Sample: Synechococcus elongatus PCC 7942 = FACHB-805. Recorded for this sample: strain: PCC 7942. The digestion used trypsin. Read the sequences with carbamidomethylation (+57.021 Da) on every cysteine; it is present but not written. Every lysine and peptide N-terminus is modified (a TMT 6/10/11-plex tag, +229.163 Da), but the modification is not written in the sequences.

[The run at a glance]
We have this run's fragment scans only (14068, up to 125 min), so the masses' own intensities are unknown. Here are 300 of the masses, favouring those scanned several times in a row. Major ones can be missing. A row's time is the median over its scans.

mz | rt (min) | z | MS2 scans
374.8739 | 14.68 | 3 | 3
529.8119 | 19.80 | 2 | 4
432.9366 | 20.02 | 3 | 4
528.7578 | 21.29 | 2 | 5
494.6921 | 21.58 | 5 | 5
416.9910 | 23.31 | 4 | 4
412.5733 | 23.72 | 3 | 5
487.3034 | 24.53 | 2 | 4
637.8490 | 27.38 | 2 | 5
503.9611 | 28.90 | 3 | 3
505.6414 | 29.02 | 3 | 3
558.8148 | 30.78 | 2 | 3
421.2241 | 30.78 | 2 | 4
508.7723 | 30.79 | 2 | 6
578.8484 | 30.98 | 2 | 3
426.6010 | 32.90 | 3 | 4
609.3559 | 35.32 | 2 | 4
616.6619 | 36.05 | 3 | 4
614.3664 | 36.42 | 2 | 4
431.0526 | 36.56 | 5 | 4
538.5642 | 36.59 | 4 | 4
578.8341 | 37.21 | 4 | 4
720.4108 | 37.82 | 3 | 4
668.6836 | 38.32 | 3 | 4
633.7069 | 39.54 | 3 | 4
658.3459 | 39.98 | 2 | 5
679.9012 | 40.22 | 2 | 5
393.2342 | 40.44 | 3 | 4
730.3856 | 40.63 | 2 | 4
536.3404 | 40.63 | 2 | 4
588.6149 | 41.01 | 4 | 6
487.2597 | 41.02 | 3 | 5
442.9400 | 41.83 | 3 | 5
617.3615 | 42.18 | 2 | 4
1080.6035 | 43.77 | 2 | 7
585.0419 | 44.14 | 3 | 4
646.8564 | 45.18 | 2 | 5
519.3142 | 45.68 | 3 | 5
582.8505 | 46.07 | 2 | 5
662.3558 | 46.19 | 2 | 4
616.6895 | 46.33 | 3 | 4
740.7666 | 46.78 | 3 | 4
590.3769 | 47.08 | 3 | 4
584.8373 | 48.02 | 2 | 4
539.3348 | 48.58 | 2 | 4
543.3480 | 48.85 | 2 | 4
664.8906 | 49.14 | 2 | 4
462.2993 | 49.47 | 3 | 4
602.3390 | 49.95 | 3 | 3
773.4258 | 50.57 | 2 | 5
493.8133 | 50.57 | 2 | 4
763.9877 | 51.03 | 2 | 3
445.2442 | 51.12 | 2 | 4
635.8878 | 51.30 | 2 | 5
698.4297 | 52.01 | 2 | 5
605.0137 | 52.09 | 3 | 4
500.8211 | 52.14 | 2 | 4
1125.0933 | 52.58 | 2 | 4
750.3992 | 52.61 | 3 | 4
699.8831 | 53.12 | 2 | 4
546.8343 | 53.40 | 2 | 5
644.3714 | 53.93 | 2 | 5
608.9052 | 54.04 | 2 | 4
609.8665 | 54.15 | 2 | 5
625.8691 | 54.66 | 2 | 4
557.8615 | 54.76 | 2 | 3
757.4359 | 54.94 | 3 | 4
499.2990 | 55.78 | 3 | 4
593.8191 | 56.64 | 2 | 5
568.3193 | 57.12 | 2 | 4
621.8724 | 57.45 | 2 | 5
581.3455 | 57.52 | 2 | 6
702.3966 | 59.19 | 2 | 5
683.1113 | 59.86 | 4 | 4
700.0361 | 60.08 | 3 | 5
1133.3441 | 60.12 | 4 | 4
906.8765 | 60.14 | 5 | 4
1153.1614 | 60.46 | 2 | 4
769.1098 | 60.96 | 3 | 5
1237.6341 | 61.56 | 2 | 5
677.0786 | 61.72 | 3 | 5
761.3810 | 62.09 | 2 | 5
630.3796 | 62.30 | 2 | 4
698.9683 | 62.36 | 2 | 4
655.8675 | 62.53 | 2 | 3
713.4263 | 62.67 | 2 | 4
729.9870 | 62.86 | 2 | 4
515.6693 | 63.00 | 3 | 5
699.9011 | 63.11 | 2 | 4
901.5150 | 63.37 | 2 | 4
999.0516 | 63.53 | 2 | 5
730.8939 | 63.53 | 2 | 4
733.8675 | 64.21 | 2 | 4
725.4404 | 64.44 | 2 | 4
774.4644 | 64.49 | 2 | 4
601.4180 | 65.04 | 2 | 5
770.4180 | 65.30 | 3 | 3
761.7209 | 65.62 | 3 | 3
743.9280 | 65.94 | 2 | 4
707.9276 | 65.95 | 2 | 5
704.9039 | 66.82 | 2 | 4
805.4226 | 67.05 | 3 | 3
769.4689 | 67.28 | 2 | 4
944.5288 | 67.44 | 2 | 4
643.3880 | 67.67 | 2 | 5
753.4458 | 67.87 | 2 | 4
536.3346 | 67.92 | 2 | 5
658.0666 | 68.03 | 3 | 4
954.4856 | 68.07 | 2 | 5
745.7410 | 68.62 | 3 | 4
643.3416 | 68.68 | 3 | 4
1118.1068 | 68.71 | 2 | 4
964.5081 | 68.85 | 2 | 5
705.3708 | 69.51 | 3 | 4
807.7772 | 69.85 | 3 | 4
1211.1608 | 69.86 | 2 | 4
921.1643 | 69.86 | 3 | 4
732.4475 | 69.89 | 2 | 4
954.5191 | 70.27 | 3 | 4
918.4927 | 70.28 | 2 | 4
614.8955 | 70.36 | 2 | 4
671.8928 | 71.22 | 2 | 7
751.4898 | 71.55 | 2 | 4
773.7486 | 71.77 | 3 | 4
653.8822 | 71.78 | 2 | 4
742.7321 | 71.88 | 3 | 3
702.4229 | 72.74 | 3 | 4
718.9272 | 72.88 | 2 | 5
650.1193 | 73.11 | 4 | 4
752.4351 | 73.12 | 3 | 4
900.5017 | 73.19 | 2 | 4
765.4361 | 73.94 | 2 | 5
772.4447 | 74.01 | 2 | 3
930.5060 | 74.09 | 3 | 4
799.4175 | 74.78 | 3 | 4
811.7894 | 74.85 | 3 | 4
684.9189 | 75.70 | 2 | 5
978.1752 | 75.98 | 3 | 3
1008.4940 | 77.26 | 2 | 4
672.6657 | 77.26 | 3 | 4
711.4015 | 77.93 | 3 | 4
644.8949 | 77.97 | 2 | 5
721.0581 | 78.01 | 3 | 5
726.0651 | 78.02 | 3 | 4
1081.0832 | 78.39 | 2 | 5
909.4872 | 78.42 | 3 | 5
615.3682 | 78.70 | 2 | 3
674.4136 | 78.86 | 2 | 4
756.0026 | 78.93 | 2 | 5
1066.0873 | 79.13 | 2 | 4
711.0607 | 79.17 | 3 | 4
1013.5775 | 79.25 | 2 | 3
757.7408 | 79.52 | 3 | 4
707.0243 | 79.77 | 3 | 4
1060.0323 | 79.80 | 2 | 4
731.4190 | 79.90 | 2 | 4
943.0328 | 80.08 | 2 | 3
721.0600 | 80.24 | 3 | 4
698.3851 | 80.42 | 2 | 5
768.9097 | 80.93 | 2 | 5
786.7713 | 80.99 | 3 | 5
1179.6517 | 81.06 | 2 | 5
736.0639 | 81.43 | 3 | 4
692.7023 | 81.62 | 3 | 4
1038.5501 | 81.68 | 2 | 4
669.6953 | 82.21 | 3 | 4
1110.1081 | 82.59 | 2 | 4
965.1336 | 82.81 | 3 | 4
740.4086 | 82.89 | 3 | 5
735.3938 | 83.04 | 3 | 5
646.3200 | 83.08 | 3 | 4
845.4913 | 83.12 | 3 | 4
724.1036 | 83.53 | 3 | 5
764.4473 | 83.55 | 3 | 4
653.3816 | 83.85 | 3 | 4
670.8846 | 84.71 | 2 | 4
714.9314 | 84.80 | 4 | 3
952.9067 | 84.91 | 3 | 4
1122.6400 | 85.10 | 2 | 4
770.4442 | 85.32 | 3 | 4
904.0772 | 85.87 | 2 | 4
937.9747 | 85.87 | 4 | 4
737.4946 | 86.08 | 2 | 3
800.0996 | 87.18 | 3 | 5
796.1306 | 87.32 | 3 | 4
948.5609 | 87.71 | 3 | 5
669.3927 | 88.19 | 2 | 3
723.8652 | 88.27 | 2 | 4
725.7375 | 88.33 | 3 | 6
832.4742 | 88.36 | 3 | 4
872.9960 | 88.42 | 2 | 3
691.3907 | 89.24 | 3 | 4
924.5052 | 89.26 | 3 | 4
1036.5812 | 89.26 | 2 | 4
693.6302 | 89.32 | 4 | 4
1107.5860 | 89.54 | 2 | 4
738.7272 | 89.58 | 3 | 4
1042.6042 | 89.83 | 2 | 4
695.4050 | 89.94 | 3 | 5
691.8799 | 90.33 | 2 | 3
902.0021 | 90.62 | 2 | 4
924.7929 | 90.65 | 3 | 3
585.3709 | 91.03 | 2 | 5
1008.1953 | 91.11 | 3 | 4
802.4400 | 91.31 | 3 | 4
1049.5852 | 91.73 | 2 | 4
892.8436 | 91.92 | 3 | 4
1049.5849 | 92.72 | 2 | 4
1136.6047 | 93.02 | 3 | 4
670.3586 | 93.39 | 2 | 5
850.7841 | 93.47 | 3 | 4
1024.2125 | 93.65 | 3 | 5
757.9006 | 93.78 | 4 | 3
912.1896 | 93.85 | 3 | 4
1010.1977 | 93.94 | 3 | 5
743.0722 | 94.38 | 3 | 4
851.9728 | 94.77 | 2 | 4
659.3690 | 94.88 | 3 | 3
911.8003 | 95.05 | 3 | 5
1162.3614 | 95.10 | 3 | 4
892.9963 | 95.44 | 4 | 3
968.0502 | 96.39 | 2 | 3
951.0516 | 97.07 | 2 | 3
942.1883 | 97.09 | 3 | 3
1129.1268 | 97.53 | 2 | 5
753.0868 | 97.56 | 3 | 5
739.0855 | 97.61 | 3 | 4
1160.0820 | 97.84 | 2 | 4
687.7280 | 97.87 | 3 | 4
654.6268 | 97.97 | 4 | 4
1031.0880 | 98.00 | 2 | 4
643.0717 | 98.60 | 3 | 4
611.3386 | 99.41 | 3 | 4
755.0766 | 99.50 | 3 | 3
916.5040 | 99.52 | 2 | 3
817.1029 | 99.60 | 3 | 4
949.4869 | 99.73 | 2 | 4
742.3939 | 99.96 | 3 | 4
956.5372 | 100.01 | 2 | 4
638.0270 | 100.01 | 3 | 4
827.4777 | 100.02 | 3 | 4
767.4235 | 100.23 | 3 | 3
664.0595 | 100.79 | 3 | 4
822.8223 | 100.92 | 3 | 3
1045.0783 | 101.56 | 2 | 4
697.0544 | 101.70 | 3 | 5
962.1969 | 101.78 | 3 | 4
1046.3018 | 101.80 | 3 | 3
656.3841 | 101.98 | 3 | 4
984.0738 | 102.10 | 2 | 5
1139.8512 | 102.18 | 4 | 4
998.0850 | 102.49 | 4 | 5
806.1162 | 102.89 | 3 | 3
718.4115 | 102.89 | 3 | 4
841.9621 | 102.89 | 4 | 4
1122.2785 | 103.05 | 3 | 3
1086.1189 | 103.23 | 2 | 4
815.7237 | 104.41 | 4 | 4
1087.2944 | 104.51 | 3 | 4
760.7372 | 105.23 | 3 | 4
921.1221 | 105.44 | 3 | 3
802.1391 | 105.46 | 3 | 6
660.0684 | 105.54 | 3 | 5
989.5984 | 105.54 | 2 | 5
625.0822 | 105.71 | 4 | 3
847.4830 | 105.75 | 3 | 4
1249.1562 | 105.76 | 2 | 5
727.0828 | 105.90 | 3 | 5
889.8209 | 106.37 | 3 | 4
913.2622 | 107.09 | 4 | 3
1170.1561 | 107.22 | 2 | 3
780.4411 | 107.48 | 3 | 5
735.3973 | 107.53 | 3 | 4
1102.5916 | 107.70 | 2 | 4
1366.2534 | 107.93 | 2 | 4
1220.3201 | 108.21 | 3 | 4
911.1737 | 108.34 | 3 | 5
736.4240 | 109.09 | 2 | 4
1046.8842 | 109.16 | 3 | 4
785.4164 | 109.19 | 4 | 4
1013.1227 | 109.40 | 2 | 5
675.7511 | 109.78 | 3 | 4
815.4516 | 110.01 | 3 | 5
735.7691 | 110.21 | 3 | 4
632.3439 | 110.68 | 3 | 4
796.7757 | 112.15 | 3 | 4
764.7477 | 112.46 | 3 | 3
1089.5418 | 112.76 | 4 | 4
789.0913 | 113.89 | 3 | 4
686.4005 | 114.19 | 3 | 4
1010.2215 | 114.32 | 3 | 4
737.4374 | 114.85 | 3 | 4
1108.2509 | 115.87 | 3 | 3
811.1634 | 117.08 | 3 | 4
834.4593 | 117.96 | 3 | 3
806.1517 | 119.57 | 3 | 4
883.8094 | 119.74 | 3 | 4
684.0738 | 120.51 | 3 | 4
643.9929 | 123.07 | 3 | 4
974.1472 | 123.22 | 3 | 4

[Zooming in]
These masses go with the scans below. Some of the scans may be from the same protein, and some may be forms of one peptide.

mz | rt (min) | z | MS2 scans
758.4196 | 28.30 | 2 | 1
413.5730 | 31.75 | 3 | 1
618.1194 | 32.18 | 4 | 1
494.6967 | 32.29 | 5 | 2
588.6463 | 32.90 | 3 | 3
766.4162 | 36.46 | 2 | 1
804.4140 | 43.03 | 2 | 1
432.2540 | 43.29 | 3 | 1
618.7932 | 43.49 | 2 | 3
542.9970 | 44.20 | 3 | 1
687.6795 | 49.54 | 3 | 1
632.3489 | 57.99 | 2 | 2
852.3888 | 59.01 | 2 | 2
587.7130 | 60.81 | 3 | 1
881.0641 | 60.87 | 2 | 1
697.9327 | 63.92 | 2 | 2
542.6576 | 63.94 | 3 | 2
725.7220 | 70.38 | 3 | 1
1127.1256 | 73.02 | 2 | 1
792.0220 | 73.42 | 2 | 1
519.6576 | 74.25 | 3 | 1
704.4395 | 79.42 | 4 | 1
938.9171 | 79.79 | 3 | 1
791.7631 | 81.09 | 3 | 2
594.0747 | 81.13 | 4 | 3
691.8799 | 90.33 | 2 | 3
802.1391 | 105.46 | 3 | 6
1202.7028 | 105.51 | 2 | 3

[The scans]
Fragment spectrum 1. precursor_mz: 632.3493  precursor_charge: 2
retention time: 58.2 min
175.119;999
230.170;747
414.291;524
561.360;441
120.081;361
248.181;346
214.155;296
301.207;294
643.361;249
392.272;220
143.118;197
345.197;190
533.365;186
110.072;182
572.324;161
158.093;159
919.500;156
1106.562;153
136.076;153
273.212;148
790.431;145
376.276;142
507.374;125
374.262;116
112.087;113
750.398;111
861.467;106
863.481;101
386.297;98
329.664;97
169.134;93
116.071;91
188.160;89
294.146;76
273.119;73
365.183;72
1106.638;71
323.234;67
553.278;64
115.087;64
Matched peaks:
y1 175.119
intact tag 230.170
imm. F 120.081
b4 643.361
b1 345.197
b3 572.324
y1-NH3 158.093
y8 919.500
b5 790.431
imm. R-NH3 112.087
b6 861.467
y2-NH3 273.119
Leading candidate: DLNAFALDR - 0.99
From: Inorganic pyrophosphatase (ppa, Q31NF6)

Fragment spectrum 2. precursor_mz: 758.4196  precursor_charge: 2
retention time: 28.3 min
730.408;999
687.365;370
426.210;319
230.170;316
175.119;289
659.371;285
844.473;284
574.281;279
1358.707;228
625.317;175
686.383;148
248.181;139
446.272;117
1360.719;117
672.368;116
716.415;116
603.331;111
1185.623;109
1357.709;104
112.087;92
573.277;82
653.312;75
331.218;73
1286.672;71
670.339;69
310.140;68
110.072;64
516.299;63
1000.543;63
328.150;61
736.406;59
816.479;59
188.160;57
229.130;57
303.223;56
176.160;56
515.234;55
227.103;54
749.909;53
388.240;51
Matched peaks:
intact tag 230.170
y1 175.119
b6 844.473
y4 446.272
y6 672.368
b5 716.415
b4 603.331
y11 1185.623
imm. R-NH3 112.087
b1 331.218
internal PET-H2O 310.140
b3 516.299
y9 1000.543
internal PET 328.150
a6 816.479
y2-NH3 229.130
a1 303.223
p-NH3^2 749.909
b2 388.240
Leading candidate: TGQSLQPETVAR - 0.99
From: 4-hydroxy-tetrahydrodipicolinate synthase (dapA, Q31M42)

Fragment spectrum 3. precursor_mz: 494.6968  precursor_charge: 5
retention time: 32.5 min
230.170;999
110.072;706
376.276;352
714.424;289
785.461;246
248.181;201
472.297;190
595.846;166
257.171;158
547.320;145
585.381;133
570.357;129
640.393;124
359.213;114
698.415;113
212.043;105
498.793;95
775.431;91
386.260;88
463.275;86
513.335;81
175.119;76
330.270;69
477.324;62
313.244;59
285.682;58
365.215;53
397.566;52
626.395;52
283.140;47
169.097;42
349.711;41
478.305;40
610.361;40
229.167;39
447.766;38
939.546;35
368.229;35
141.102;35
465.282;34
Matched peaks:
intact tag 230.170
imm. H 110.072
y1 376.276
b4 714.424
b5 785.461
b2 472.297
y11^2 595.846
y2^2 257.171
y10^2 547.320
b3 585.381
y3 570.357
b7^2 640.393
b1 359.213
y5 698.415
y9^2 498.793
y8^2 463.275
y2 513.335
y3^2 285.682
y10^3 365.215
y11^3 397.566
internal PAGG 283.140
internal PA 169.097
y5^2 349.711
b14^3 610.361
internal PA-CO 141.102
Leading candidate: EILEAHKPPAGGLGAGHK - 0.99
From: Photosystem I P700 chlorophyll a apoprotein A2 (psaB, Q31LJ1)

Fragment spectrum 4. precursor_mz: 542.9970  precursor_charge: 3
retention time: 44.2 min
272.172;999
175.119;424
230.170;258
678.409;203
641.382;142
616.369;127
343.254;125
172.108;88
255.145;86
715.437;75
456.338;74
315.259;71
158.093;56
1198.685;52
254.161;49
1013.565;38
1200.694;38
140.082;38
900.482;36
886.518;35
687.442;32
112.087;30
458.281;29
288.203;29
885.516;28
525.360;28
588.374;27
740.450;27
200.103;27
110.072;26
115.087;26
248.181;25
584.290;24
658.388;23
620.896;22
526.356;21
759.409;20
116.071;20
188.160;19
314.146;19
Matched peaks:
y2 272.172
y1 175.119
intact tag 230.170
b8^2 678.409
internal PAKD 641.382
b3 616.369
b1 343.254
y2-NH3 255.145
b4 715.437
b2 456.338
a1 315.259
y1-NH3 158.093
y2-H2O 254.161
a4 687.442
imm. R-NH3 112.087
a3 588.374
b7^2 620.896
internal PAK 526.356
Leading candidate: LLCVPAKDPR - 0.99
From: Inorganic pyrophosphatase (ppa, Q31NF6)

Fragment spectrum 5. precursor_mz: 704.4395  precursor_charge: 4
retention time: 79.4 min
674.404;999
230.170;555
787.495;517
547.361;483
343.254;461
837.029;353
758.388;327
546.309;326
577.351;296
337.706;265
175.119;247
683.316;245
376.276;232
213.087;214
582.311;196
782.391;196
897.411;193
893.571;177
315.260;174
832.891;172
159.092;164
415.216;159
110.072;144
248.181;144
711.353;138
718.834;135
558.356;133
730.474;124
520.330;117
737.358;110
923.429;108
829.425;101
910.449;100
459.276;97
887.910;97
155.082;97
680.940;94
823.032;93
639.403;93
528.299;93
Matched peaks:
y5 674.404
intact tag 230.170
y6 787.495
b6^2 547.361
b1 343.254
b12^2 837.029
y4 577.351
y5^2 337.706
y1 376.276
b13^2 893.571
a1 315.260
b10^2 730.474
y3 520.330
internal PG 155.082
b9^2 680.940
b4 639.403
Leading candidate: IPAQPKPGLVNVLIEIPGGSK - 0.99
From: Inorganic pyrophosphatase (ppa, Q31NF6)

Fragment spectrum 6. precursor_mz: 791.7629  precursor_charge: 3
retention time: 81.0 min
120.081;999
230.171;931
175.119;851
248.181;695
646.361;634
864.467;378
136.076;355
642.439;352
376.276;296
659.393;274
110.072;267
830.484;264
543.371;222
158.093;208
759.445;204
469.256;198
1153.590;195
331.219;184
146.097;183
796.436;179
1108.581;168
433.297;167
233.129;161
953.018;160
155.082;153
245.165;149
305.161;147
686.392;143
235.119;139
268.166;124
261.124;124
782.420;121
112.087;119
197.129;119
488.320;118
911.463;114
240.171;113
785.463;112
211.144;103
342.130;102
Matched peaks:
imm. F 120.081
intact tag 230.171
y1 175.119
b4 646.361
y14^2 864.467
imm. H 110.072
b6 830.484
y1-NH3 158.093
b5 759.445
y3 469.256
y9 1153.590
b1 331.219
b12^2 796.436
b15^2 953.018
y2-NH3 305.161
internal PH 235.119
y6 782.420
imm. R-NH3 112.087
y7 911.463
Leading candidate: TLSDLAPHRLEEIAEFFR - 0.99
From: Inorganic pyrophosphatase (ppa, Q31NF6)

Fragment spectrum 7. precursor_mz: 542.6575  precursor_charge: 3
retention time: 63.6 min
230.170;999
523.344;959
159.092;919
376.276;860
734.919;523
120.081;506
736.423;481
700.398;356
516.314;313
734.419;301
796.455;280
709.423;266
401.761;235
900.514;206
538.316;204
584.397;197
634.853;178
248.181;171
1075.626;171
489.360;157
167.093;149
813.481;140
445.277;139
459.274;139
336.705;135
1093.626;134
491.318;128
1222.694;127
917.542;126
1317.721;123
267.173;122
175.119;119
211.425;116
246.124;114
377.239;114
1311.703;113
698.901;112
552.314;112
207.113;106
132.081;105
Matched peaks:
intact tag 230.170
y2 523.344
imm. W 159.092
y1 376.276
imm. F 120.081
b4-NH3 700.398
b2-NH3 516.314
y4 796.455
y3 709.423
b6-NH3 900.514
y7-H2O^2 538.316
b5-NH3 813.481
b6^2 459.274
y7 1093.626
b6 917.542
b2^2 267.173
b1 377.239
b7^2 552.314
Leading candidate: FRPSLSWFK - 0.99
From: Photosystem I P700 chlorophyll a apoprotein A2 (psaB, Q31LJ1)

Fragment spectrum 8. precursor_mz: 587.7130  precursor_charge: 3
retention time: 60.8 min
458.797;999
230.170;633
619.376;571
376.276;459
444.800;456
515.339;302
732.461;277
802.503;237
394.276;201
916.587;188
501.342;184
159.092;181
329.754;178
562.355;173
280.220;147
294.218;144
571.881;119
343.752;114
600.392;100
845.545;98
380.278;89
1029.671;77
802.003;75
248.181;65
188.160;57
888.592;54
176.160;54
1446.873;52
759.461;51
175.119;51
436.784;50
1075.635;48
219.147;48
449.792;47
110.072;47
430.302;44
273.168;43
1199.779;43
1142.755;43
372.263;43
Matched peaks:
b4^2 458.797
intact tag 230.170
y3 619.376
y1 376.276
b5^2 515.339
y4 732.461
b3^2 394.276
b4 916.587
imm. W 159.092
y2 562.355
b1^2 294.218
b6^2 571.881
b2^2 343.752
b7^2 600.392
y5 845.545
b5 1029.671
a4 888.592
y7 1075.635
b4-H2O^2 449.792
y2-NH3^2 273.168
b7 1199.779
b6 1142.755
Leading candidate: KVTEILGWK - 0.99
From: Inorganic pyrophosphatase (ppa, Q31NF6)

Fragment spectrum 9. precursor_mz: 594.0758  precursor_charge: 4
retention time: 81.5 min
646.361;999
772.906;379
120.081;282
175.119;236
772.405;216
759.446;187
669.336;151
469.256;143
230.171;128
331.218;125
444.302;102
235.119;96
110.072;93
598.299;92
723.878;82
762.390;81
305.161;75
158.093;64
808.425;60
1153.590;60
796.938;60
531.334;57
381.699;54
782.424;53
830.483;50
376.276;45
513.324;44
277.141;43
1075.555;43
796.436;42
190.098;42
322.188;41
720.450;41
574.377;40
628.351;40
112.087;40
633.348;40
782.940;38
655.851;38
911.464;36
The same neutral mass as scan 6, at another charge. The peaks in common include that scan's b5, b6, b12^2, y1, y3, y6, y7 and y9.
Matched peaks:
b4 646.361
y12^2 iso1 772.906
imm. F 120.081
y1 175.119
y12^2 772.405
b5 759.446
y5 669.336
y3 469.256
intact tag 230.171
b1 331.218
b2 444.302
internal PH 235.119
imm. H 110.072
y4 598.299
y11^2 723.878
internal PHRLEE 762.390
y2-NH3 305.161
y1-NH3 158.093
y9 1153.590
b12^2 iso1 796.938
b3 531.334
y6 782.424
b6 830.483
b3-H2O 513.324
b12^2 796.436
y2 322.188
b4-H2O 628.351
imm. R-NH3 112.087
internal PHRLE 633.348
y7 911.464
Leading candidate: TLSDLAPHRLEEIAEFFR - 0.99
From: Inorganic pyrophosphatase (ppa, Q31NF6)

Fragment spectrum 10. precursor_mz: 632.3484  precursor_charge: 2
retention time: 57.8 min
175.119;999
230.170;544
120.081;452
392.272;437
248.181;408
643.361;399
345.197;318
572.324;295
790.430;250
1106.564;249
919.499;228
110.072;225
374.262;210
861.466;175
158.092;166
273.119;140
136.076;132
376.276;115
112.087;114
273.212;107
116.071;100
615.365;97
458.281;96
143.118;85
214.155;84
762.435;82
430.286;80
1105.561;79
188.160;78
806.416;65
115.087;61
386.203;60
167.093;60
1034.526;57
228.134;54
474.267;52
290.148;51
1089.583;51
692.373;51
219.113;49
The same precursor as scan 1 and at about the same time. Shared peaks include scan 1's b1, b3, b4, b5, b6, y1 and y8.
Matched peaks:
y1 175.119
intact tag 230.170
imm. F 120.081
b4 643.361
b1 345.197
b3 572.324
b5 790.430
y8 919.499
b6 861.466
y1-NH3 158.092
y2-NH3 273.119
imm. R-NH3 112.087
a4 615.365
b2 458.281
a5 762.435
a2 430.286
y7 806.416
y3-NH3 386.203
internal LN 228.134
y4 474.267
y2 290.148
b8 1089.583
y6 692.373
internal AF 219.113
Leading candidate: DLNAFALDR - 0.99
From: Inorganic pyrophosphatase (ppa, Q31NF6)

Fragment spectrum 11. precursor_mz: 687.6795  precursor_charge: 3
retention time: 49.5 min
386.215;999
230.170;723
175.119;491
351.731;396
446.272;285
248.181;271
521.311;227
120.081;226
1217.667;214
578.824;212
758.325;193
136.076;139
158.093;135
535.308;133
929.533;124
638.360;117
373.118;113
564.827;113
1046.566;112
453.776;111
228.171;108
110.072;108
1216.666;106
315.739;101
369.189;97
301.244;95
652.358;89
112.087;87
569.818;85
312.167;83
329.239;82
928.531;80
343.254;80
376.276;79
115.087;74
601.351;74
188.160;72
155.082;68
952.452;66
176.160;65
Matched peaks:
y4 386.215
intact tag 230.170
y1 175.119
b2^2 351.731
imm. F 120.081
b6^2 578.824
y7 758.325
imm. Y 136.076
y1-NH3 158.093
b5^2 535.308
internal PCD 373.118
b4^2 453.776
y4-NH3 369.189
b7^2 652.358
imm. R-NH3 112.087
b6-H2O^2 569.818
y3-NH3 312.167
internal GP 155.082
Leading candidate: KDFGYSFPCDGPGR - 0.99
From: Photosystem I P700 chlorophyll a apoprotein A2 (psaB, Q31LJ1)

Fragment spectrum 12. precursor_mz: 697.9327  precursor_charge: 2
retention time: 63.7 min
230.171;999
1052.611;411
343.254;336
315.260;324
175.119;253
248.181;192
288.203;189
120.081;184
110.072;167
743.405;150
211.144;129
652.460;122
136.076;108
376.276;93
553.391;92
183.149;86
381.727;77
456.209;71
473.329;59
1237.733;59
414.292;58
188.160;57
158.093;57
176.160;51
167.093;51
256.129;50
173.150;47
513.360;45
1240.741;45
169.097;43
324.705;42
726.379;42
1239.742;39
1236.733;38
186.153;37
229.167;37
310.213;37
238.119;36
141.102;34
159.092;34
Matched peaks:
intact tag 230.171
y10 1052.611
b1 343.254
a1 315.260
y1 175.119
y2 288.203
y7 743.405
b4 652.460
b3 553.391
internal PASAE 456.209
y1-NH3 158.093
internal PAS 256.129
y7-NH3 726.379
internal PLV 310.213
internal PAS-H2O 238.119
Leading candidate: LPLVPASAEIR - 0.99
From: 4-hydroxy-tetrahydrodipicolinate synthase (dapA, Q31M42)

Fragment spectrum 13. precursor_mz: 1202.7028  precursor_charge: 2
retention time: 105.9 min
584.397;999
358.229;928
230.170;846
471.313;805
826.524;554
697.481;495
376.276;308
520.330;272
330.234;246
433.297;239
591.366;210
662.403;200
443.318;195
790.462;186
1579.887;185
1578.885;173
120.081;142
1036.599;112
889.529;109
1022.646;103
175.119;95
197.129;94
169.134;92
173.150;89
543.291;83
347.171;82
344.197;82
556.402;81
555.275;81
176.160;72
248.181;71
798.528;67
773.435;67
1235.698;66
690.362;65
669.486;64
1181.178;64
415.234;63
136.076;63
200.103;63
Matched peaks:
b3 584.397
b1 358.229
intact tag 230.170
b2 471.313
b5 826.524
b4 697.481
y1 376.276
y3 520.330
a1 330.234
y2 433.297
y4 591.366
y5 662.403
a2 443.318
y6 790.462
y13 iso1 1579.887
y13 1578.885
imm. F 120.081
y8 1036.599
y7 889.529
b7 1022.646
internal PV 197.129
internal PV-CO 169.134
internal PVFAQ 543.291
internal FAQ 347.171
internal PVF 344.197
a3 556.402
a5 798.528
y6-NH3 773.435
y10 1235.698
internal PVFAQF 690.362
a4 669.486
internal PVFA 415.234
internal AQ 200.103
Leading candidate: QILIEPVFAQFVQAASGK - 0.99
From: Photosystem I P700 chlorophyll a apoprotein A2 (psaB, Q31LJ1)

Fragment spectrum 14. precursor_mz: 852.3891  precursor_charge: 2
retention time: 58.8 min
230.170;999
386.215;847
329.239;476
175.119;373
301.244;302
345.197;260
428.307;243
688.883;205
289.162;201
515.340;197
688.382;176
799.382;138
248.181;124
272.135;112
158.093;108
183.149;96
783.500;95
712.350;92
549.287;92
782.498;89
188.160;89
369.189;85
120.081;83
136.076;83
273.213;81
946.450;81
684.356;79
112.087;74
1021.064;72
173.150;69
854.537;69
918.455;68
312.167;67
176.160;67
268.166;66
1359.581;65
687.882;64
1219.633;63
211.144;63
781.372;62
Matched peaks:
intact tag 230.170
y4 386.215
y1 175.119
b1 345.197
b5 799.382
y1-NH3 158.093
b4 712.350
b3 549.287
y4-NH3 369.189
imm. F 120.081
imm. Y 136.076
b6 946.450
a4 684.356
imm. R-NH3 112.087
a6 918.455
y3-NH3 312.167
y12 1359.581
b5-H2O 781.372
Leading candidate: DFGYSFPCDGPGR - 0.99
From: Photosystem I P700 chlorophyll a apoprotein A2 (psaB, Q31LJ1)

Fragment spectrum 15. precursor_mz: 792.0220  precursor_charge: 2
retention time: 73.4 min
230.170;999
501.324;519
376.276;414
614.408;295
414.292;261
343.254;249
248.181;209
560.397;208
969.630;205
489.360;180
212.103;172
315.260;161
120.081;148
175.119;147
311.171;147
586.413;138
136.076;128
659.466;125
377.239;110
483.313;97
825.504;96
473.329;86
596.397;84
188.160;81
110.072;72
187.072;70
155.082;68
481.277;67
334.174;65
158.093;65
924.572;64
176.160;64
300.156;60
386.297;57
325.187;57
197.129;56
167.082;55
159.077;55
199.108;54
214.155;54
Matched peaks:
intact tag 230.170
b3 501.324
y1 376.276
b4 614.408
b2 414.292
b1 343.254
y3 560.397
y7 969.630
y2 489.360
internal PN 212.103
a1 315.260
internal PNV 311.171
a4 586.413
y4 659.466
b3-H2O 483.313
b6 825.504
a3 473.329
b4-H2O 596.397
internal PNVVA 481.277
b7 924.572
a2 386.297
internal LPN 325.187
internal AS 159.077
Leading candidate: LASLPNVVAIK - 0.99
From: 4-hydroxy-tetrahydrodipicolinate synthase (dapA, Q31M42)

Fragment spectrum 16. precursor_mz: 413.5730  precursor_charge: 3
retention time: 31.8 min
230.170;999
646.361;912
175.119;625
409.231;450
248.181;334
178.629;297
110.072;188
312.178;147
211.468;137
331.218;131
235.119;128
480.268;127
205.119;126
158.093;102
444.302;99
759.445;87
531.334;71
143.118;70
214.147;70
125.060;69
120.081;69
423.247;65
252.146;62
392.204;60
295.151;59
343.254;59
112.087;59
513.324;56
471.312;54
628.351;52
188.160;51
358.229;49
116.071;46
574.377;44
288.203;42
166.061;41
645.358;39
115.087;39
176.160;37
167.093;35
Compared with scan 6, the neutral mass is about 1134.57 Da lighter. Shared peaks include scan 6's b1, b4, b5 and y1.
Matched peaks:
intact tag 230.170
b4 646.361
y1 175.119
y3 409.231
imm. H 110.072
y2 312.178
b1 331.218
internal PH 235.119
y4 480.268
y3^2 205.119
y1-NH3 158.093
b2 444.302
b5 759.445
b3 531.334
y3-NH3 392.204
y2-NH3 295.151
imm. R-NH3 112.087
b3-H2O 513.324
b4-H2O 628.351
Leading candidate: TLSDLAPHR - 0.99
From: Inorganic pyrophosphatase (ppa, Q31NF6)

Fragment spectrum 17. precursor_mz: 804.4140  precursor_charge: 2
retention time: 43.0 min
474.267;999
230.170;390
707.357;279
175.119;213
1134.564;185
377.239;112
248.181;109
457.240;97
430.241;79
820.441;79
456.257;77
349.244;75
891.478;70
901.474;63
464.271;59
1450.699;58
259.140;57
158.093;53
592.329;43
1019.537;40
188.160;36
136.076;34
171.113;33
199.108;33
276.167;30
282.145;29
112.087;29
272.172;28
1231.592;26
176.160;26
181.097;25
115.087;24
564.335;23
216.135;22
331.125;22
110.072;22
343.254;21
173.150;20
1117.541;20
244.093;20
Matched peaks:
y4 474.267
intact tag 230.170
b4 707.357
y1 175.119
b8 1134.564
b1 377.239
y4-NH3 457.240
b5 820.441
y4-H2O 456.257
a1 349.244
b6 891.478
y8 901.474
b2 464.271
y2-NH3 259.140
y1-NH3 158.093
b3 592.329
b7 1019.537
internal PT-CO 171.113
internal PT 199.108
y2 276.167
imm. R-NH3 112.087
internal PT-H2O 181.097
a3 564.335
internal SQD 331.125
b8-NH3 1117.541
internal QD 244.093
Leading candidate: FSQDLAQDPTTR - 0.99
From: Photosystem I P700 chlorophyll a apoprotein A2 (psaB, Q31LJ1)

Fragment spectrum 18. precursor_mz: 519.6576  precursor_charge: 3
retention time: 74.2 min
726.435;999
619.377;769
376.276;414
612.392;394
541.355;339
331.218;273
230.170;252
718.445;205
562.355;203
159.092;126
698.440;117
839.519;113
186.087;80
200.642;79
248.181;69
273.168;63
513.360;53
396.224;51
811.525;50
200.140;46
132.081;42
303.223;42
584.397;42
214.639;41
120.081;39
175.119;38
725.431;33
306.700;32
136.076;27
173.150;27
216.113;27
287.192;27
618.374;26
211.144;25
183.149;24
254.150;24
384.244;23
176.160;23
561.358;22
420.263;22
Matched peaks:
b5 726.435
y3 619.377
y1 376.276
b4 612.392
b3 541.355
b1 331.218
intact tag 230.170
y4 718.445
y2 562.355
imm. W 159.092
a5 698.440
b6 839.519
internal AN 186.087
y2-NH3^2 273.168
a3 513.360
internal PLAN 396.224
a6 811.525
a1 303.223
a4 584.397
internal PL 211.144
internal PL-CO 183.149
Leading candidate: TPLANIVGWK - 0.99
From: Photosystem I P700 chlorophyll a apoprotein A2 (psaB, Q31LJ1)

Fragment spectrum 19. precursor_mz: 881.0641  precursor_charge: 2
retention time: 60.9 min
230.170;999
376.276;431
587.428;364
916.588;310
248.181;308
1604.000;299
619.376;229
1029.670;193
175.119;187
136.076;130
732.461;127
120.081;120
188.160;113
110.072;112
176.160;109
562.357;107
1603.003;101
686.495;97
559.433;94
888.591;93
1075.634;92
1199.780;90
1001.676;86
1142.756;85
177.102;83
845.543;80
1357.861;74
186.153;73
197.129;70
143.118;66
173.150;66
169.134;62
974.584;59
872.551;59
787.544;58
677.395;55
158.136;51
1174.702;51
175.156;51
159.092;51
The same neutral mass as scan 8, at another charge and at about the same time. Recurring here: that scan's b6, b7, y1, y2, y3, y4, y5 and y7.
Matched peaks:
intact tag 230.170
y1 376.276
b1 587.428
b4 916.588
y3 619.376
b5 1029.670
y4 732.461
y2 562.357
b2 686.495
a1 559.433
a4 888.591
y7 1075.634
b7 1199.780
a5 1001.676
b6 1142.756
y5 845.543
y6 974.584
p-NH3^2 872.551
b3 787.544
y8 1174.702
imm. W 159.092
Leading candidate: KVTEILGWK - 0.99
From: Inorganic pyrophosphatase (ppa, Q31NF6)

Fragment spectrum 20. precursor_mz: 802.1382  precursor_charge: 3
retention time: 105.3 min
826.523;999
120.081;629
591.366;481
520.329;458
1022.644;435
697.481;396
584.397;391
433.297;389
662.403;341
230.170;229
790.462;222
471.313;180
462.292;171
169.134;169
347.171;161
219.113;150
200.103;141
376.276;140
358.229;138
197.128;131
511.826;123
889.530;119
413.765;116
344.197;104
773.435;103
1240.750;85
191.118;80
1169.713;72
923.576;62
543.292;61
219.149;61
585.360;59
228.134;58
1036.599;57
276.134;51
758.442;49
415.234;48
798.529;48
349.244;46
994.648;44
The same neutral mass as scan 13, in a different charge state. The peaks in common include that scan's y1, y2, y3, y4, y5, y6, y7 and y8.
Matched peaks:
b5 826.523
imm. F 120.081
y4 591.366
y3 520.329
b7 1022.644
b4 697.481
b3 584.397
y2 433.297
y5 662.403
intact tag 230.170
y6 790.462
b2 471.313
internal PV-CO 169.134
internal FAQ 347.171
internal FA 219.113
internal AQ 200.103
y1 376.276
b1 358.229
internal PV 197.128
y7 889.530
internal PVF 344.197
y6-NH3 773.435
b9 1240.750
internal FA-CO 191.118
b8 1169.713
b6 923.576
internal PVFAQ 543.292
internal VQ 228.134
y8 1036.599
internal QF 276.134
internal PVFA 415.234
a5 798.529
a7 994.648
Leading candidate: QILIEPVFAQFVQAASGK - 0.99
From: Photosystem I P700 chlorophyll a apoprotein A2 (psaB, Q31LJ1)

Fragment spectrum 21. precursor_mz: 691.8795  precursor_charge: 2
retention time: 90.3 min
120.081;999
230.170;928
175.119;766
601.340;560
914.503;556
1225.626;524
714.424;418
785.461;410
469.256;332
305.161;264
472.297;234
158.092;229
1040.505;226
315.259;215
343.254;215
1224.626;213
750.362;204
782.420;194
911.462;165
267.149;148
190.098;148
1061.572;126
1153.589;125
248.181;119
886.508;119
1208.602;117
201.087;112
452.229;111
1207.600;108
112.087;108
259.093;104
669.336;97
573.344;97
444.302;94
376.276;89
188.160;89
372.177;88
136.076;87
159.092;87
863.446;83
Relative to scan 6, this peptide measures about 990.52 Da lighter. Recurring here: that scan's y1, y3, y6 and y7.
Matched peaks:
imm. F 120.081
intact tag 230.170
y1 175.119
b3 601.340
b6 914.503
b4 714.424
b5 785.461
y3 469.256
y2-NH3 305.161
b2 472.297
y1-NH3 158.092
y8 1040.505
a1 315.259
b1 343.254
y6 782.420
y7 911.462
b7 1061.572
a6 886.508
internal AE 201.087
y3-NH3 452.229
imm. R-NH3 112.087
internal EE 259.093
y5 669.336
a3 573.344
a2 444.302
internal EEI 372.177
Leading candidate: LEEIAEFFR - 0.99
From: Inorganic pyrophosphatase (ppa, Q31NF6)

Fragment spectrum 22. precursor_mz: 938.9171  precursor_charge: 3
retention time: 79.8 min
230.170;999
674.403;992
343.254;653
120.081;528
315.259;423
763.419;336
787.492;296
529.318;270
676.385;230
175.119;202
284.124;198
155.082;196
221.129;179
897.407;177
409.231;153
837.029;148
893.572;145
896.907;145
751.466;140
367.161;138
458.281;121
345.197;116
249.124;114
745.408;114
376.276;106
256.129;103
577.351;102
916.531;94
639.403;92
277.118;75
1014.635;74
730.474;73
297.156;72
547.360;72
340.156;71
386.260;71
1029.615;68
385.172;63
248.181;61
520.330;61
The same neutral mass as scan 5, in a different charge state and at about the same time. Recurring here: scan 5's b10^2, b12^2, b13^2, y1, y3, y4, y5 and y6.
Matched peaks:
intact tag 230.170
y5 674.403
b1 343.254
a1 315.259
y6 787.492
internal PG 155.082
b12^2 837.029
b13^2 893.572
internal PAQPK 751.466
y1 376.276
y4 577.351
y7 916.531
b4 639.403
b15^2 1014.635
b10^2 730.474
internal PAQ 297.156
b6^2 547.360
y8 1029.615
y3 520.330
Leading candidate: IPAQPKPGLVNVLIEIPGGSK - 0.99
From: Inorganic pyrophosphatase (ppa, Q31NF6)

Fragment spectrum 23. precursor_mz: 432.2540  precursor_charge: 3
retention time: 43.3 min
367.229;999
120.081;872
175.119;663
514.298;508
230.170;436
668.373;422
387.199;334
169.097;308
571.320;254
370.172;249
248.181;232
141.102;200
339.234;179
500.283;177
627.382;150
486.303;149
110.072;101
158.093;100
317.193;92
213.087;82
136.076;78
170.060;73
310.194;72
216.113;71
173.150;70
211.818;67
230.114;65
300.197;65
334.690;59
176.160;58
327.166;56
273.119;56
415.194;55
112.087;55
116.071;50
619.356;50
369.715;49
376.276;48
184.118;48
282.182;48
Matched peaks:
b1 367.229
imm. F 120.081
y1 175.119
b2 514.298
intact tag 230.170
y6 668.373
y3 387.199
internal PA 169.097
y5 571.320
y3-NH3 370.172
internal PA-CO 141.102
a1 339.234
y4 500.283
b3 627.382
a2 486.303
imm. H 110.072
y1-NH3 158.093
internal PD 213.087
y6^2 334.690
y2-NH3 273.119
imm. R-NH3 112.087
b1^2 184.118
internal LPA 282.182
Leading candidate: HFLPALPDR - 0.99
From: Anhydro-N-acetylmuramic acid kinase (anmK, Q31P96)

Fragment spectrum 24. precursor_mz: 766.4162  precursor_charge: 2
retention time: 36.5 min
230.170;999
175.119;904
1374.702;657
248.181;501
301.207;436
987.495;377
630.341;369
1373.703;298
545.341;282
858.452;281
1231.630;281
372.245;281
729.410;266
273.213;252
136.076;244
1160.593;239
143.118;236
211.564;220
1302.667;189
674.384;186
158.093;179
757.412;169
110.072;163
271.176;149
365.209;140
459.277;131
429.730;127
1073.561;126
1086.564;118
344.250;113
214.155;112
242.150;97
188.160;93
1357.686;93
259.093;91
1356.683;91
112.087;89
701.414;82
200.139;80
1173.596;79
Matched peaks:
intact tag 230.170
y1 175.119
b1 301.207
b8 987.495
b5 630.341
y5 545.341
b7 858.452
y12 1231.630
b2 372.245
b6 729.410
a1 273.213
y11 1160.593
y6 674.384
y1-NH3 158.093
p-H2O^2 757.412
y2-NH3 271.176
b3 459.277
y10 1073.561
b9 1086.564
a2 344.250
internal EE 259.093
imm. R-NH3 112.087
a6 701.414
b10 1173.596
Leading candidate: AASGNVEEVSALR - 0.99
From: 4-hydroxy-tetrahydrodipicolinate synthase (dapA, Q31M42)

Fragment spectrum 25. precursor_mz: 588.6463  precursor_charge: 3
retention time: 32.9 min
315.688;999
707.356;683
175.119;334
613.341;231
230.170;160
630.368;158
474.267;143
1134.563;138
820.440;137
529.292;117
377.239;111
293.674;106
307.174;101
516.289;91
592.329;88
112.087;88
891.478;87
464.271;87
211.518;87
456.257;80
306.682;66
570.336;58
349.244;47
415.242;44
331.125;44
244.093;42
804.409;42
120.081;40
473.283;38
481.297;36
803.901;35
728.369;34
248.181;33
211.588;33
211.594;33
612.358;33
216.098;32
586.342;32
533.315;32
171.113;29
Compared with scan 17, the neutral mass is about 156.10 Da heavier. The peaks in common include that scan's b1, b2, b3, b4, b5, b6, b8 and y1. Shifted by that mass: that scan's y4 to 630.368 (y5 here).
Matched peaks:
y5^2 315.688
b4 707.356
y1 175.119
y5-NH3 613.341
intact tag 230.170
y5 630.368
b8 1134.563
b5 820.440
y9^2 529.292
b1 377.239
y5-NH3^2 307.174
y4-NH3 516.289
b3 592.329
imm. R-NH3 112.087
b6 891.478
b2 464.271
internal PTTR 456.257
y5-H2O^2 306.682
a1 349.244
y3-NH3 415.242
internal SQD 331.125
internal QD 244.093
imm. F 120.081
y6-NH3 728.369
y5-H2O 612.358
internal SQ 216.098
y4 533.315
Leading candidate: FSQDLAQDPTTRR - 0.99
From: Photosystem I P700 chlorophyll a apoprotein A2 (psaB, Q31LJ1)

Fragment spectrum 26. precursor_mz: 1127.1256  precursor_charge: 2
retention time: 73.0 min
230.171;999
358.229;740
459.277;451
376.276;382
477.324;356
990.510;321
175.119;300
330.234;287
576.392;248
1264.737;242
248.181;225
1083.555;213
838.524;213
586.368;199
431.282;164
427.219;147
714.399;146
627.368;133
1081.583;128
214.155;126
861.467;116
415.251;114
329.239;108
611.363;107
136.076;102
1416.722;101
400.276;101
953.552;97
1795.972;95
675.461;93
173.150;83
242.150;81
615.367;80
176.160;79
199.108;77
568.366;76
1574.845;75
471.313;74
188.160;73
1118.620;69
Matched peaks:
intact tag 230.171
b1 358.229
y1 175.119
a1 330.234
b10-H2O 1264.737
b4 615.367
b2 471.313
p-NH3^2 1118.620
Leading candidate: QLGSLGQQQLQQLNEALR - 0.60
From: ANL29 (sepT1, Q8KUV1), if the peptide is right

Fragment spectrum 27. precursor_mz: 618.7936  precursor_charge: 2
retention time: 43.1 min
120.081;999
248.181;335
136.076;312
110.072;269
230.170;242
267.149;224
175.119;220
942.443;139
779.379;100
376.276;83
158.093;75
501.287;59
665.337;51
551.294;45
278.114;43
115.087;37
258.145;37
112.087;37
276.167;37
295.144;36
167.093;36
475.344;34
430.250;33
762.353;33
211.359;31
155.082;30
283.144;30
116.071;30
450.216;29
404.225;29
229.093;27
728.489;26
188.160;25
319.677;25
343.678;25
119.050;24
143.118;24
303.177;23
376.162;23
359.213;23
Matched peaks: no ion series assigned
Leading candidate: unidentified

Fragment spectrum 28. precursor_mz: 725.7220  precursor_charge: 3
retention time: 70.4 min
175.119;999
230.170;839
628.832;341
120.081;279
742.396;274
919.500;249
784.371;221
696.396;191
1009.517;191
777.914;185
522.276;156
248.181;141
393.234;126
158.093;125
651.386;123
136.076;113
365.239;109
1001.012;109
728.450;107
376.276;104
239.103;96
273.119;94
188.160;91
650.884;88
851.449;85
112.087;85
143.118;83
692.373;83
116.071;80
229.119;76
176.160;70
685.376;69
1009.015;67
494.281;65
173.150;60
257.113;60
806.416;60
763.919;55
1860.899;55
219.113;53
Against scan 10, the neutral mass is about 911.46 Da heavier. Shared peaks include scan 10's y1, y6, y7 and y8.
Matched peaks:
y1 175.119
intact tag 230.170
b6^2 628.832
imm. F 120.081
b8^2 742.396
y8 919.500
b4 784.371
y10^2 696.396
b9^2 777.914
b2 522.276
b1 393.234
y1-NH3 158.093
imm. Y 136.076
a1 365.239
y2-NH3 273.119
b10^2 851.449
imm. R-NH3 112.087
y6 692.373
internal DL 229.119
b7^2 685.376
a2 494.281
y7 806.416
internal AF 219.113
Leading candidate: YEFDKDLNAFALDR - 0.99
From: Inorganic pyrophosphatase (ppa, Q31NF6)

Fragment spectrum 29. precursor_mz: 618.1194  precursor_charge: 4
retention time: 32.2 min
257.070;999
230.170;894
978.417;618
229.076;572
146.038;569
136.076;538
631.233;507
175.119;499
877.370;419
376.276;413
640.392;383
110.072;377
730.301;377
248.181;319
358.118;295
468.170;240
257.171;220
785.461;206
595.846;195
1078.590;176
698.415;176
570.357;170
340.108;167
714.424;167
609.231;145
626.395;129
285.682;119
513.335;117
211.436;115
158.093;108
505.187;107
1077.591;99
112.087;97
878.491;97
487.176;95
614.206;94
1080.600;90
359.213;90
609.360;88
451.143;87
Same neutral mass as scan 3, at another charge and at about the same time. The peaks in common include scan 3's b7^2, y1, y2, y2^2, y3, y3^2, y5 and y11^2.
Matched peaks:
intact tag 230.170
y1 376.276
b7^2 640.392
imm. H 110.072
y2^2 257.171
b5 785.461
y11^2 595.846
y5 698.415
y3 570.357
b4 714.424
y3^2 285.682
y2 513.335
b1 359.213
Leading candidate: EILEAHKPPAGGLGAGHK - 0.90
From: Photosystem I P700 chlorophyll a apoprotein A2 (psaB, Q31LJ1)

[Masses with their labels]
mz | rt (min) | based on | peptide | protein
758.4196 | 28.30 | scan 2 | TGQSLQPETVAR | dapA
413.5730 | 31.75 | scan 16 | TLSDLAPHR | ppa
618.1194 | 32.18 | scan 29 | EILEAHKPPAGGLGAGHK | psaB
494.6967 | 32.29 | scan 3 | EILEAHKPPAGGLGAGHK | psaB
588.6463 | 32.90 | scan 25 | FSQDLAQDPTTRR | psaB
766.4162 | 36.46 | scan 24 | AASGNVEEVSALR | dapA
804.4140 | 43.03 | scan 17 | FSQDLAQDPTTR | psaB
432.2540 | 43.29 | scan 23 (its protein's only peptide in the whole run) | HFLPALPDR | anmK (rests on one peptide)
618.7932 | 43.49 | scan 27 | no label | -
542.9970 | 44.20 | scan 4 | LLCVPAKDPR | ppa
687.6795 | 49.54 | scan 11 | KDFGYSFPCDGPGR | psaB
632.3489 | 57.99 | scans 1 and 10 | DLNAFALDR | ppa
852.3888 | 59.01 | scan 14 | DFGYSFPCDGPGR | psaB
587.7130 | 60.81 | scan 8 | KVTEILGWK | ppa
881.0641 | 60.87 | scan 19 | KVTEILGWK | ppa
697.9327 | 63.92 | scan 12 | LPLVPASAEIR | dapA
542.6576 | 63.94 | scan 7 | FRPSLSWFK | psaB
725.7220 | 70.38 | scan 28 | YEFDKDLNAFALDR | ppa
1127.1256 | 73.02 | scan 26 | QLGSLGQQQLQQLNEALR (uncertain) | sepT1, if the peptide is right
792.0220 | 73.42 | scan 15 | LASLPNVVAIK | dapA
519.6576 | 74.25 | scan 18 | TPLANIVGWK | psaB
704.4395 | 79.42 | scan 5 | IPAQPKPGLVNVLIEIPGGSK | ppa
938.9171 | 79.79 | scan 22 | IPAQPKPGLVNVLIEIPGGSK | ppa
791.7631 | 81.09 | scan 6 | TLSDLAPHRLEEIAEFFR | ppa
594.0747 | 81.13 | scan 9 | TLSDLAPHRLEEIAEFFR | ppa
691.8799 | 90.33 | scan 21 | LEEIAEFFR | ppa
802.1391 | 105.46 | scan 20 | QILIEPVFAQFVQAASGK | psaB
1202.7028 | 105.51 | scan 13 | QILIEPVFAQFVQAASGK | psaB

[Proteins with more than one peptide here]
- Scans 1, 4, 5, 6, 8, 9, 10, 16, 19, 21, 22 and 28: 8 peptides of Inorganic pyrophosphatase (ppa, Q31NF6). These scans cover residues 6-26, 29-42, 104-113, 119-136 and 144-152 of its 170 residues.
- Scans 2, 12, 15 and 24: 4 peptides of 4-hydroxy-tetrahydrodipicolinate synthase (dapA, Q31M42). These scans cover residues 145-180 and 274-284 of its 299 residues.
- Scans 3, 7, 11, 13, 14, 17, 18, 20, 25 and 29: 8 peptides of Photosystem I P700 chlorophyll a apoprotein A2 (psaB, Q31LJ1). These scans cover residues 8-20, 161-169, 303-320, 452-469, 551-564 and 685-694 of its 734 residues.